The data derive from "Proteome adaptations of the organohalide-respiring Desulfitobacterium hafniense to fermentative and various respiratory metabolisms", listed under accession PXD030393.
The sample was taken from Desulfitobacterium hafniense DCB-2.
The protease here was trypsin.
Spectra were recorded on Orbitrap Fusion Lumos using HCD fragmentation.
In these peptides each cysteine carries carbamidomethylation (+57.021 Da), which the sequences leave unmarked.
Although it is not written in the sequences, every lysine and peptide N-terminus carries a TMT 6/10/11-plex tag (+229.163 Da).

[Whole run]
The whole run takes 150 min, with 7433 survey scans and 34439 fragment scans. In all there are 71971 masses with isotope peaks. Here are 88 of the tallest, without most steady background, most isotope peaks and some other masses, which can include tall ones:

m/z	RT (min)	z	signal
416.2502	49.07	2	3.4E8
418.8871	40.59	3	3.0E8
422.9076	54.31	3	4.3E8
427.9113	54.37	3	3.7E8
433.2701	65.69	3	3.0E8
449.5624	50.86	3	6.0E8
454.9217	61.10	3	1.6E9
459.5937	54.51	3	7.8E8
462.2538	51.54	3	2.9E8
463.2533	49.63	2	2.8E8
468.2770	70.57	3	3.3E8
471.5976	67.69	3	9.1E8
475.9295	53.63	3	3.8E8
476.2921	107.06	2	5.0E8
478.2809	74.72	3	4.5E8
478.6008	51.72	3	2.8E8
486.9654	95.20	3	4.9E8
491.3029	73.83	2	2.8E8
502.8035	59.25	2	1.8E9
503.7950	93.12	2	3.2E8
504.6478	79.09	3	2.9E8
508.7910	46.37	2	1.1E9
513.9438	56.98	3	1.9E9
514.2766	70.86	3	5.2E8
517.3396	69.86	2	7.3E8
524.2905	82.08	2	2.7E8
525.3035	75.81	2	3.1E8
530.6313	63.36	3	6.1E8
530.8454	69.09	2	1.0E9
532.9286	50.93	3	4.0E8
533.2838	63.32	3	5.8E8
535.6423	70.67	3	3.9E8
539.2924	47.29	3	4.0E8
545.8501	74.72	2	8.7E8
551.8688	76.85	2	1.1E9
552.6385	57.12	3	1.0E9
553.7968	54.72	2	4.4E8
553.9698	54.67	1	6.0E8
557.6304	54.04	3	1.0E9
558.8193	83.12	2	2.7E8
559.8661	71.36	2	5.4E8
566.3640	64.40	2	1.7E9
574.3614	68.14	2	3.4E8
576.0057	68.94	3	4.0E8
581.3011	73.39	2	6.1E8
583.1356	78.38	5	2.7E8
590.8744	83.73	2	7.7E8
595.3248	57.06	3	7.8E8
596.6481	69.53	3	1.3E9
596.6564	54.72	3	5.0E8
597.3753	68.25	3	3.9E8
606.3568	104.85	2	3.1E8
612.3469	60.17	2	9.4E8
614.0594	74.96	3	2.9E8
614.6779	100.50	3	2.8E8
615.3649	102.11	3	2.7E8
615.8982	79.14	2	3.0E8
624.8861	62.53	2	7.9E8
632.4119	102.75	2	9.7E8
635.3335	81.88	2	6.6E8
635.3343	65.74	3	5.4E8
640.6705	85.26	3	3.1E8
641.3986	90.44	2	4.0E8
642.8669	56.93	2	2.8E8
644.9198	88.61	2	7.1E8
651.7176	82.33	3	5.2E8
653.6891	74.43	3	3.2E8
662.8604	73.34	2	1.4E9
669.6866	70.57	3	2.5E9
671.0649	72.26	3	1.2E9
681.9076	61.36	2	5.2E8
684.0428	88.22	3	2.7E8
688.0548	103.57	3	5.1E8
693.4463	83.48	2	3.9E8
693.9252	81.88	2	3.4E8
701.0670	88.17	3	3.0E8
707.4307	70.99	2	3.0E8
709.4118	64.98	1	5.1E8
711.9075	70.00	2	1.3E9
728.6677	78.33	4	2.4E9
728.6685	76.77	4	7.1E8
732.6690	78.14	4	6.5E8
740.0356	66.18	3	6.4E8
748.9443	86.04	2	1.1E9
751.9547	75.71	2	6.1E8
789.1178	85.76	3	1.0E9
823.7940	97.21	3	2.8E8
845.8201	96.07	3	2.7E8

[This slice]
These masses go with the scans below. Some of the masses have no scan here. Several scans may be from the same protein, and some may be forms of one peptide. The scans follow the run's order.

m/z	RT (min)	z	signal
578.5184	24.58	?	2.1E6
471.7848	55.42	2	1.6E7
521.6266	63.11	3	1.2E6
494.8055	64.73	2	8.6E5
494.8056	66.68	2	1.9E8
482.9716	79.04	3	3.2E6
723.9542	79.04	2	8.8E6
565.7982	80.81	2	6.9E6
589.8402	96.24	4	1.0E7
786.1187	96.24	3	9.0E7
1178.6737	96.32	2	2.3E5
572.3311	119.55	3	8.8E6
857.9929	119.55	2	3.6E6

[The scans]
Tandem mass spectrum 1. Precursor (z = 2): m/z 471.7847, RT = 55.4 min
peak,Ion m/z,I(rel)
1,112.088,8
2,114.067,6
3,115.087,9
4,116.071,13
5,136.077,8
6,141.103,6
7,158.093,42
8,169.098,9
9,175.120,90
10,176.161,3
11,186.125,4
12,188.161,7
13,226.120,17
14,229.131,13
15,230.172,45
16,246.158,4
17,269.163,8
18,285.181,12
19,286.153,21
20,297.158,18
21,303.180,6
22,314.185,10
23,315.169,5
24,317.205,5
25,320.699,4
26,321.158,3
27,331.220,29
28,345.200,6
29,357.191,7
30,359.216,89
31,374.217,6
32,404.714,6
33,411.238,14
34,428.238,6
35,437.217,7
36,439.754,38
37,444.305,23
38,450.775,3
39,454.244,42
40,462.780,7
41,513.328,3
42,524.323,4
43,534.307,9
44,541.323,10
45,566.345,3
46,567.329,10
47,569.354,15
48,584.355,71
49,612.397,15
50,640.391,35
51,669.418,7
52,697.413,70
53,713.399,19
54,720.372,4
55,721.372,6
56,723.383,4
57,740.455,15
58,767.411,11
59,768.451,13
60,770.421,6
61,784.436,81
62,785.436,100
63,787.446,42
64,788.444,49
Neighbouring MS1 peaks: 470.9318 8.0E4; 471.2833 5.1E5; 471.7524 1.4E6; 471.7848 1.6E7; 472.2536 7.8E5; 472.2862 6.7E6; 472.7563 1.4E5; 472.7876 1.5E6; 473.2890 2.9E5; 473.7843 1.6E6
Fragment matches: immonium R-17 = 112.088, int(PA-28) = 141.103, y1-17 = 158.093, int(PA) = 169.098, y1 = 175.120, int(PAG) = 226.120, y2-17 = 229.131, cleaved tag = 230.172, y2 = 246.158, y3-17 = 286.153, int(PAGA) = 297.158, y3 = 303.180, a1 = 331.220, y4-17 = 357.191, b1 = 359.216, y4 = 374.217, a2 = 444.305, y5-17 = 454.244, prec-18^2 = 462.780, y6-17 = 567.329, b3 = 569.354, y6 = 584.355, a4 = 612.397, b4 = 640.391, a5 = 669.418, b5 = 697.413, a6 = 740.455, b6 = 768.451
Call: ELPAGAR (55%)
Source protein: Methionine--tRNA ligase (metG, B8FY31), if the peptide is right

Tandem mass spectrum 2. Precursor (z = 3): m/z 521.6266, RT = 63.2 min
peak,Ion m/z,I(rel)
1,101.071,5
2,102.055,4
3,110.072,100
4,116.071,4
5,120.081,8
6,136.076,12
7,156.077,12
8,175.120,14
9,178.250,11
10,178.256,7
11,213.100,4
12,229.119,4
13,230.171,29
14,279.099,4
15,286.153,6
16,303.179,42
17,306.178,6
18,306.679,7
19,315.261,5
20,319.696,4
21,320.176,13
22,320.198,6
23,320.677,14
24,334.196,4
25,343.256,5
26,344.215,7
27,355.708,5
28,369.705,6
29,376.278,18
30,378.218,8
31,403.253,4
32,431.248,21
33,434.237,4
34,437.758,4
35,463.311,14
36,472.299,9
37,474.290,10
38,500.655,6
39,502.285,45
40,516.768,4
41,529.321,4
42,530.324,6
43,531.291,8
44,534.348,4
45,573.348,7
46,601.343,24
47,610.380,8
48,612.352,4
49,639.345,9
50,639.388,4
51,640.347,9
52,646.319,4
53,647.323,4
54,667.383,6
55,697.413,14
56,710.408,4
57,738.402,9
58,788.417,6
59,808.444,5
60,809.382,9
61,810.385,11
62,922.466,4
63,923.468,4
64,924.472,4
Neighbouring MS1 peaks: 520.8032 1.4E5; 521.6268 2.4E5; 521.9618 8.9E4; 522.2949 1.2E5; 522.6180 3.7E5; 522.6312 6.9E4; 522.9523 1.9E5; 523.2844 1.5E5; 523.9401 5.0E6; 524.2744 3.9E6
Fragment matches: immonium Q = 101.071, immonium E = 102.055, immonium H = 110.072, immonium F = 120.081, cleaved tag = 230.171, a1 = 315.261, b1 = 343.256, b4^2 = 369.705, y1 = 376.278, y2 = 463.311, b2 = 472.299, a3 = 573.348, b3 = 601.343, y3 = 610.380, y4 = 697.413, a4 = 710.408, b4 = 738.402, y5-17 = 808.444
Call: IEEHQSFSK (99%)
Source protein: Transcriptional regulator, LysR family (Dhaf_0809, B8FWY6)

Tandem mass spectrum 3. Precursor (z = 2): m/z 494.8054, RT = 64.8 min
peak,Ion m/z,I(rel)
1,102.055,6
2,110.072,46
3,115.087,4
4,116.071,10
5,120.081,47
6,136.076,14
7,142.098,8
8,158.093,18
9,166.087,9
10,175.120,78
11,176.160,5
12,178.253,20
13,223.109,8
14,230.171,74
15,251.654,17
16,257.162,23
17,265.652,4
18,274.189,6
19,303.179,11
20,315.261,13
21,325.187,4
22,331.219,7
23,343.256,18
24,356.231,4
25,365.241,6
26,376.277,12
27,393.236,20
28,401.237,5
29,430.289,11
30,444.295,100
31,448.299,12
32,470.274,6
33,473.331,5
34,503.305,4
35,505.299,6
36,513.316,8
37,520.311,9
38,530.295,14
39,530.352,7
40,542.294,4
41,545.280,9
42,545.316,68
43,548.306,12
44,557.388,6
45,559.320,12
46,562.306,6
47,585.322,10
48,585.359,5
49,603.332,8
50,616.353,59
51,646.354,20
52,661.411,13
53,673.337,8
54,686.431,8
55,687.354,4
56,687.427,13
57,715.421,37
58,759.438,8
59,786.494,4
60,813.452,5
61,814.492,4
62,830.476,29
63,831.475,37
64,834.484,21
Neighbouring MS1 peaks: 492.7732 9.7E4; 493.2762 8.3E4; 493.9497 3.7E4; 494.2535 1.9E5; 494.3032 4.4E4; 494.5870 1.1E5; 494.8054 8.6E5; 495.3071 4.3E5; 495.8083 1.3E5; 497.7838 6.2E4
Fragment matches: y1-17 = 158.093, y1 = 175.120, cleaved tag = 230.171, y2-17 = 257.162, y2 = 274.189, a1 = 315.261, b1 = 343.256, y3-17 = 356.231, b2 = 430.289, y4 = 444.295, y5-17 = 542.294, b3 = 545.316, y5 = 559.320, b4 = 616.353, y6 = 646.354, a5 = 687.427, b5 = 715.421, a6 = 786.494, b6 = 814.492
Call: ISDAVVR (99%)
Source protein: Small ribosomal subunit protein bS6 (rpsF, B8G0J4)

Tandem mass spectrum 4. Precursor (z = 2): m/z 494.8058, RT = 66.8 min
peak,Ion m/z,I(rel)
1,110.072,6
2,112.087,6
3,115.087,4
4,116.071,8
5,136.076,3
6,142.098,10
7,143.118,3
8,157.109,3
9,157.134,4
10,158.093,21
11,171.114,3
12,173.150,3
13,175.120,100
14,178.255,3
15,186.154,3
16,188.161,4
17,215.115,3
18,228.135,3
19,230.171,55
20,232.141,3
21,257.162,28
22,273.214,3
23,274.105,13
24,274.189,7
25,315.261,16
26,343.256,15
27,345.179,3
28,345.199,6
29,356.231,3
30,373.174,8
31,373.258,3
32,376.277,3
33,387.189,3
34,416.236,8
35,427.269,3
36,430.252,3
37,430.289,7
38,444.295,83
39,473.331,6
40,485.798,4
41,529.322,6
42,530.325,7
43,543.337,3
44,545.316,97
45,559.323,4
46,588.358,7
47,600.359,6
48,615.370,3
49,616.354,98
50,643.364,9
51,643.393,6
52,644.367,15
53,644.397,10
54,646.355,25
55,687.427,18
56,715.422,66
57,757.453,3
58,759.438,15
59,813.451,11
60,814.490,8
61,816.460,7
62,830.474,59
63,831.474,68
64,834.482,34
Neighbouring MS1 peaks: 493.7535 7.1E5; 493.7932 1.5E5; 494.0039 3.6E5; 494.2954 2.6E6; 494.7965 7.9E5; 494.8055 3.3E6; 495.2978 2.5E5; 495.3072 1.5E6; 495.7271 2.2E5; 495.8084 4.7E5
The same precursor as scan 3, but 2 min later. Recurring here: scan 3's b4, b5, b6, y1, y2, y4, y5 and y6.
Fragment matches: immonium R-17 = 112.087, int(AV-28) = 143.118, y1-18 = 157.109, y1-17 = 158.093, int(AV) = 171.114, y1 = 175.120, cleaved tag = 230.171, y2-17 = 257.162, int(SDA) = 274.105, y2 = 274.189, a1 = 315.261, b1 = 343.256, y3-17 = 356.231, int(SDAV) = 373.174, y3 = 373.258, y4-17 = 427.269, b2 = 430.289, y4 = 444.295, prec-18^2 = 485.798, b3 = 545.316, y5 = 559.323, a4 = 588.358, b4 = 616.354, y6 = 646.355, a5 = 687.427, b5 = 715.422, b6 = 814.490
Call: ISDAVVR (99%)
Source protein: Small ribosomal subunit protein bS6 (rpsF, B8G0J4)

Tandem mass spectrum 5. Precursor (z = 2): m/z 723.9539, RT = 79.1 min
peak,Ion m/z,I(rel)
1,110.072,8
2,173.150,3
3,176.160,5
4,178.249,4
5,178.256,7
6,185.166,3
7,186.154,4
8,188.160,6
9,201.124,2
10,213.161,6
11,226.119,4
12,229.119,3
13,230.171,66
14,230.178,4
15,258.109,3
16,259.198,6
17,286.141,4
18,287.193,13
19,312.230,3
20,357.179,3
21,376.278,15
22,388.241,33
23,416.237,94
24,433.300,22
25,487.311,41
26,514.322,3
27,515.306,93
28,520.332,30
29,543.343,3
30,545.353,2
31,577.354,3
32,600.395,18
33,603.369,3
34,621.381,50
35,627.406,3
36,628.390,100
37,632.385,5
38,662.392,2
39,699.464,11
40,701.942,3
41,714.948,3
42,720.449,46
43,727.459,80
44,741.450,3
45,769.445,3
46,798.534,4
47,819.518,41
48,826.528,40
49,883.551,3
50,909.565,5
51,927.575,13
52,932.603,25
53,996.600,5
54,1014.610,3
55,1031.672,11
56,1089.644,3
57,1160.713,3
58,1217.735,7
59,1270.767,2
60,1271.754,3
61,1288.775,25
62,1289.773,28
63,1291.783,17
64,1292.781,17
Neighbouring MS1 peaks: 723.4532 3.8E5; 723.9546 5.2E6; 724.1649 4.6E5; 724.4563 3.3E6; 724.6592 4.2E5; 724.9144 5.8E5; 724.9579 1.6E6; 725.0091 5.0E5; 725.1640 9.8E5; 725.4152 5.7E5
Fragment matches: int(VI-28) = 185.166, int(VT) = 201.124, int(VI) = 213.161, int(EV) = 229.119, cleaved tag = 230.171, a1 = 259.198, b1 = 287.193, int(VIV) = 312.230, y1 = 376.278, a2 = 388.241, b2 = 416.237, y2 = 433.300, a3 = 487.311, b3 = 515.306, y3 = 520.332, a4 = 600.395, y4-18 = 603.369, y4 = 621.381, b4 = 628.390, a5 = 699.464, prec-18^2 = 714.948, y5 = 720.449, b5 = 727.459, a6 = 798.534, y6 = 819.518, b6 = 826.528, b7-18 = 909.565, b7 = 927.575, y7 = 932.603, b8-18 = 996.600, b8 = 1014.610, y8 = 1031.672, y9 = 1160.713
Call: GEVIVVTSGK (99%)
Source protein: Septum site-determining protein MinD (Dhaf_4346, B8FUT1)

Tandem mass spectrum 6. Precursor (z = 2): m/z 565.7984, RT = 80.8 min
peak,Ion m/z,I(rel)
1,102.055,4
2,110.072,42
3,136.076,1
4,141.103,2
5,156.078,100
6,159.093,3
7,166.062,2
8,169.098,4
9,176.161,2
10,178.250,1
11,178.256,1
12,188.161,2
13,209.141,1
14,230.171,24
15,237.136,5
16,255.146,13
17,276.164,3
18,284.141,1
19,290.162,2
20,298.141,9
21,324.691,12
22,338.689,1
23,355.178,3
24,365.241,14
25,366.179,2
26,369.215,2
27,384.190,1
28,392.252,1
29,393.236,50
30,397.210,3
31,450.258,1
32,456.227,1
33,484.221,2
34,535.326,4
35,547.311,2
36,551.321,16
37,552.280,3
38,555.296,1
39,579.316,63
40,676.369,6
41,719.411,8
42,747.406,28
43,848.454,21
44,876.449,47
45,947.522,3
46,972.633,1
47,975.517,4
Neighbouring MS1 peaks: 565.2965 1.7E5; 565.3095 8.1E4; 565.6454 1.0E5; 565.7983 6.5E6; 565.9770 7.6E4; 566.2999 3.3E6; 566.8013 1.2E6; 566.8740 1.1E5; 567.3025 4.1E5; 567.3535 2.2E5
Fragment matches: immonium E = 102.055, immonium H = 110.072, immonium Y = 136.076, int(PA-28) = 141.103, y1 = 156.078, immonium W = 159.093, int(PA) = 169.098, cleaved tag = 230.171, y2-18 = 237.136, y2 = 255.146, int(WP) = 284.141, int(PAE) = 298.141, int(WPA) = 355.178, a1 = 365.241, y3-18 = 366.179, y3 = 384.190, b1 = 393.236, int(PAEV) = 397.210, int(WPAE) = 484.221, a2 = 551.321, y5 = 552.280, b2 = 579.316, b3 = 676.369, a4 = 719.411, b4 = 747.406, a5 = 848.454, b5 = 876.449, a6 = 947.522, b6 = 975.517
Call: YWPAEVH (99%)
Source protein: Methionine--tRNA ligase (metG, B8FY31)

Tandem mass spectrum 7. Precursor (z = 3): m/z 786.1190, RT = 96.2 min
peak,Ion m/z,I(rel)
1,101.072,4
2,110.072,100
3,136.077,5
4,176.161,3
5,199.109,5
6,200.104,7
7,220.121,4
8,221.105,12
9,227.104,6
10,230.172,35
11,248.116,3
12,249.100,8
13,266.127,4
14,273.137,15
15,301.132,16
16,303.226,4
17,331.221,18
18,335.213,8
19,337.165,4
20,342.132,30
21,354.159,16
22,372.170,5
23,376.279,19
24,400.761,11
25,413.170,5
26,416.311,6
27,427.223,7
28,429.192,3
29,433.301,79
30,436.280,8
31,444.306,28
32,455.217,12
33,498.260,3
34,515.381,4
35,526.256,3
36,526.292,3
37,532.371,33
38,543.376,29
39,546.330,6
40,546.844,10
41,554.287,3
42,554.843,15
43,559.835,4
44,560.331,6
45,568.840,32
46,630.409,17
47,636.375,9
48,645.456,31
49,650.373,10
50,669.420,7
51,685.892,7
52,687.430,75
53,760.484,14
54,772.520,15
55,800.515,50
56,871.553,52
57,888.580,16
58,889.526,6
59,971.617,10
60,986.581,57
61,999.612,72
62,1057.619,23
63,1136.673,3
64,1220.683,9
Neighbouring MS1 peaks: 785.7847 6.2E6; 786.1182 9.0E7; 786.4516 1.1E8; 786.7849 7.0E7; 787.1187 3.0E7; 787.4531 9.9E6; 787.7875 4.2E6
Fragment matches: immonium Q = 101.072, immonium H = 110.072, immonium Y = 136.077, int(PE-28) = 199.109, int(AQ) = 200.104, int(PE) = 227.104, cleaved tag = 230.172, int(QH) = 266.127, int(HY-28) = 273.137, int(HY) = 301.132, a1 = 303.226, b1 = 331.221, int(AQH) = 337.165, int(PED) = 342.132, int(HYA) = 372.170, y1 = 376.279, int(APED) = 413.170, a2 = 416.311, int(QHY) = 429.192, y2 = 433.301, b2 = 444.306, int(PEDL) = 455.217, a3 = 515.381, y3 = 532.371, b3 = 543.376, int(PEDLV) = 554.287, b9-18^2 = 559.835, b9-17^2 = 560.331, b9^2 = 568.840, b4 = 630.409, y4 = 645.456, b10^2 = 650.373, b5-18 = 669.420, b11^2 = 685.892, b5 = 687.430, y5 = 760.484, a6 = 772.520, b6 = 800.515, b7 = 871.553, y6 = 889.526, a8 = 971.617, y7 = 986.581, b8 = 999.612, y8 = 1057.619, b9 = 1136.673, y9 = 1220.683
Call: TIVSGIAQHYAPEDLVGK (99%)
Source protein: Methionine--tRNA ligase (metG, B8FY31)

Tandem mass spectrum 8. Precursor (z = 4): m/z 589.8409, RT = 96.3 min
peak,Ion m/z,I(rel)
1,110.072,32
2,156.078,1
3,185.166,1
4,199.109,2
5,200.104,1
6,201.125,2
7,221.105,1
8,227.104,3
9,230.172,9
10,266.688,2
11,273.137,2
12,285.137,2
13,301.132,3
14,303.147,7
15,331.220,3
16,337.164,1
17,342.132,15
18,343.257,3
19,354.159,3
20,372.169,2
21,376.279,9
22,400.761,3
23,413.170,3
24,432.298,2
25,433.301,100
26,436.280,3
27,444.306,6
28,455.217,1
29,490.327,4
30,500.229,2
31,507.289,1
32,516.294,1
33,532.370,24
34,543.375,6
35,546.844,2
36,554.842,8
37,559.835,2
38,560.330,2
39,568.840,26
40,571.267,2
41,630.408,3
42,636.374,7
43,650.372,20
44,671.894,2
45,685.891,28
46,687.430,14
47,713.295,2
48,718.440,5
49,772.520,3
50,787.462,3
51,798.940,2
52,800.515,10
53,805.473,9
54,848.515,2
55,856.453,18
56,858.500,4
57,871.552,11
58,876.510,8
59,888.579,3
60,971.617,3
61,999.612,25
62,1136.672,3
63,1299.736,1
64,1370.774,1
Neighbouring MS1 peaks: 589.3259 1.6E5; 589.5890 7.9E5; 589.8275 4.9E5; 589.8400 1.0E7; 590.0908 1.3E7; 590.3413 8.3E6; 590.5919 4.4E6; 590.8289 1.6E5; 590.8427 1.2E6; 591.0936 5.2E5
The same neutral mass as scan 7, in a different charge state and at about the same time. Recurring here: scan 7's b8, b9, b9^2, b10^2, b11^2, y1, y2 and y3.
Fragment matches: immonium H = 110.072, int(PE-28) = 199.109, int(AQ) = 200.104, int(PE) = 227.104, cleaved tag = 230.172, y3^2 = 266.688, int(HY-28) = 273.137, int(HY) = 301.132, b1 = 331.220, int(AQH) = 337.164, int(PED) = 342.132, int(HYA) = 372.169, y1 = 376.279, int(APED) = 413.170, y2 = 433.301, b2 = 444.306, int(PEDL) = 455.217, int(AQHY) = 500.229, y17^4 = 507.289, y3 = 532.370, b3 = 543.375, b9-18^2 = 559.835, b9-17^2 = 560.330, b9^2 = 568.840, b4 = 630.408, b10^2 = 650.372, b11^2 = 685.891, b5 = 687.430, a6 = 772.520, b13^2 = 798.940, b6 = 800.515, b14^2 = 856.453, b7 = 871.552, a8 = 971.617, b8 = 999.612, b9 = 1136.672, b10 = 1299.736, b11 = 1370.774
Call: TIVSGIAQHYAPEDLVGK (99%)
Source protein: Methionine--tRNA ligase (metG, B8FY31)

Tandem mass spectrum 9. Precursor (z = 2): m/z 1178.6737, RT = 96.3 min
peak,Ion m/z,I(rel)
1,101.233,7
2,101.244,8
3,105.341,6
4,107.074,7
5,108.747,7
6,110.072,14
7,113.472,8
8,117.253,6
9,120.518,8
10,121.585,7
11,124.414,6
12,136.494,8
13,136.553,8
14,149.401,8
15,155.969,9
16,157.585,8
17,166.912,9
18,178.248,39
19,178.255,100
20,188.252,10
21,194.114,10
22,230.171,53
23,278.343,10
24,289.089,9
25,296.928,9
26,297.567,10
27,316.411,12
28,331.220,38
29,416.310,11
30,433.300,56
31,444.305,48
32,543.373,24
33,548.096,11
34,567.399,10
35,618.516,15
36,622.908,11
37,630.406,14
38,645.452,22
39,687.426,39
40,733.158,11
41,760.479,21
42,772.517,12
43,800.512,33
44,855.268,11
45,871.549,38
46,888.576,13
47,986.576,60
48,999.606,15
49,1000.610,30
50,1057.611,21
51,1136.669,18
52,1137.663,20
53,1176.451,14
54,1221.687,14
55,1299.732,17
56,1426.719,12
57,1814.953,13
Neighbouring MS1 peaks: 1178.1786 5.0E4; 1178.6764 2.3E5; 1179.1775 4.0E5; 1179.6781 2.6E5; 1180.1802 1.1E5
The same neutral mass as scan 8, at another charge and at about the same time. The peaks in common include scan 8's b4, b5, b6, b7, b8, b9, b10 and y2.
Fragment matches: immonium H = 110.072, cleaved tag = 230.171, b1 = 331.220, a2 = 416.310, y2 = 433.300, b2 = 444.305, b3 = 543.373, b4 = 630.406, y4 = 645.452, b5 = 687.426, y5 = 760.479, a6 = 772.517, b6 = 800.512, b7 = 871.549, y7 = 986.576, b8 = 999.606, y8 = 1057.611, b9 = 1136.669, b9 iso1 = 1137.663, b10 = 1299.732
Call: TIVSGIAQHYAPEDLVGK (99%)
Source protein: Methionine--tRNA ligase (metG, B8FY31)

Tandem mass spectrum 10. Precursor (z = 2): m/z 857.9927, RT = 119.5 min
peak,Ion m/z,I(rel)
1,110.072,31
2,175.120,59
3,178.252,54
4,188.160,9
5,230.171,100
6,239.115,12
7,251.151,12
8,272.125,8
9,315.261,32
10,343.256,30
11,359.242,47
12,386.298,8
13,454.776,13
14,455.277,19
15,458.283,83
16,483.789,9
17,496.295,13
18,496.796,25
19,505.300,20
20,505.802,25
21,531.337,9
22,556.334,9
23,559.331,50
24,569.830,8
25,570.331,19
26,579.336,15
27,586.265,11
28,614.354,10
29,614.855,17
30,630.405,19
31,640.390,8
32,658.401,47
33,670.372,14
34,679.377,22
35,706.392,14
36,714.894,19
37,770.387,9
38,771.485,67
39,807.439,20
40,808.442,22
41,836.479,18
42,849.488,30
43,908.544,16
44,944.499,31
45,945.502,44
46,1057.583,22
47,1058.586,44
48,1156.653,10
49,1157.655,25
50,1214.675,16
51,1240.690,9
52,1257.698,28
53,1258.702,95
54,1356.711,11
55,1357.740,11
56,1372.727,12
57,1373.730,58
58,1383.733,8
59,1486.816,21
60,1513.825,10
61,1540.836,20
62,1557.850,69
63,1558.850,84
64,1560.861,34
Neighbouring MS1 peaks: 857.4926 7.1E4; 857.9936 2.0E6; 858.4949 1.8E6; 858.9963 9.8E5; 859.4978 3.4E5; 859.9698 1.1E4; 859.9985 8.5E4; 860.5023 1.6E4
Fragment matches: immonium H = 110.072, y1 = 175.120, cleaved tag = 230.171, int(HT) = 239.115, int(LH) = 251.151, int(AEA) = 272.125, a1 = 315.261, b1 = 343.256, y3 = 359.242, b6^2 = 454.776, b2 = 458.283, b7-18^2 = 496.295, b7^2 = 505.300, b7^2 iso1 = 505.802, a3 = 531.337, b3 = 559.331, b8-18^2 = 569.830, b9^2 = 614.354, a4 = 630.405, b4-18 = 640.390, b4 = 658.401, y6 = 706.392, b5 = 771.485, y7 = 807.439, b6 = 908.544, y8 = 944.499, y9 = 1057.583, b8 = 1156.653, y11 = 1257.698, y12 = 1372.727
Call: LDTVLHTFAEAIR (99%)
Source protein: Methionine--tRNA ligase (metG, B8FY31)

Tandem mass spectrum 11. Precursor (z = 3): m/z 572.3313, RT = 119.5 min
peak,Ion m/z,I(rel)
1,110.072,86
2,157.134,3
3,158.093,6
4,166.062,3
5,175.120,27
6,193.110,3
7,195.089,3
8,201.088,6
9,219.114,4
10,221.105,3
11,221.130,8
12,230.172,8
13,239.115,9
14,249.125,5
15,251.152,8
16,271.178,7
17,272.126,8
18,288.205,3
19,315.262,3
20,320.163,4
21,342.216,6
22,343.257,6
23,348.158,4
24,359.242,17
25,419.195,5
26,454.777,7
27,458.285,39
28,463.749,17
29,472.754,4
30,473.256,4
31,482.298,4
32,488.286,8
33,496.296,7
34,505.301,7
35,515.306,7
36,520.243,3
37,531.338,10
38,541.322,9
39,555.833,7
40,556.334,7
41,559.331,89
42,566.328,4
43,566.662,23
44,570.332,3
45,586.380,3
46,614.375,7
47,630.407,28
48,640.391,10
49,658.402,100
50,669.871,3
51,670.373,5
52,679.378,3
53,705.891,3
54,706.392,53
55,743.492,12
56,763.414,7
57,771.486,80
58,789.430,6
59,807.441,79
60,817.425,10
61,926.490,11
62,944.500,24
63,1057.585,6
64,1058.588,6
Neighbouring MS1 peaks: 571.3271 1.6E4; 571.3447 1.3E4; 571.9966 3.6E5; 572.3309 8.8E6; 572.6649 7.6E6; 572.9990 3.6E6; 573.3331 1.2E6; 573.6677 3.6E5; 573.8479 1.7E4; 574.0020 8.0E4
The same neutral mass as scan 10, in a different charge state and at about the same time. Recurring here: that scan's b6^2, b7^2, y1, y3, y6, y7, y8 and y9.
Fragment matches: immonium H = 110.072, y1-17 = 158.093, y1 = 175.120, int(AE) = 201.088, int(FA) = 219.114, int(HT-18) = 221.105, int(TF-28) = 221.130, cleaved tag = 230.172, int(HT) = 239.115, int(TF) = 249.125, int(LH) = 251.152, y2-17 = 271.178, int(AEA) = 272.126, y2 = 288.205, a1 = 315.262, int(TFA) = 320.163, y3-17 = 342.216, b1 = 343.257, int(FAE) = 348.158, y3 = 359.242, int(FAEA) = 419.195, b6^2 = 454.777, b2 = 458.285, y8-18^2 = 463.749, y8^2 = 472.754, y8^2 iso1 = 473.256, y4 = 488.286, b7-18^2 = 496.296, b7^2 = 505.301, a3 = 531.338, b3-18 = 541.322, b3 = 559.331, prec-18^3 = 566.328, a4 = 630.407, b4-18 = 640.391, b4 = 658.402, b10-18^2 = 669.871, y6 = 706.392, a5 = 743.492, b5 = 771.486, y7-18 = 789.430, y7 = 807.441, y8-18 = 926.490, y8 = 944.500, y9 = 1057.585, y9 iso1 = 1058.588
Call: LDTVLHTFAEAIR (95%)
Source protein: Methionine--tRNA ligase (metG, B8FY31)

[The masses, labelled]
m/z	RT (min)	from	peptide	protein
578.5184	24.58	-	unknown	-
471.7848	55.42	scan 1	ELPAGAR (uncertain)	metG, if the peptide is right
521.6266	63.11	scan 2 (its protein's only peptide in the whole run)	IEEHQSFSK	Transcriptional regulator, LysR family (B8FWY6) (rests on one peptide)
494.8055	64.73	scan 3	ISDAVVR	rpsF
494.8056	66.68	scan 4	ISDAVVR	rpsF
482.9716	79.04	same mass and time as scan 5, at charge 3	GEVIVVTSGK	Septum site-determining protein MinD (B8FUT1)
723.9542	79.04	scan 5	GEVIVVTSGK	Septum site-determining protein MinD (B8FUT1)
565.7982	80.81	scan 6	YWPAEVH	metG
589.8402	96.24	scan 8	TIVSGIAQHYAPEDLVGK	metG
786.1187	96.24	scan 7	TIVSGIAQHYAPEDLVGK	metG
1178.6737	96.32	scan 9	TIVSGIAQHYAPEDLVGK	metG
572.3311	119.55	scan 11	LDTVLHTFAEAIR	metG
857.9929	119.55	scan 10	LDTVLHTFAEAIR	metG

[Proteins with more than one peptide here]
- Scans 6, 7, 8, 9, 10 and 11: 3 peptides of Methionine--tRNA ligase (metG, B8FY31). These scans cover residues 247-253, 439-451 and 583-600 of its 647 residues. Scan 1 may belong here too.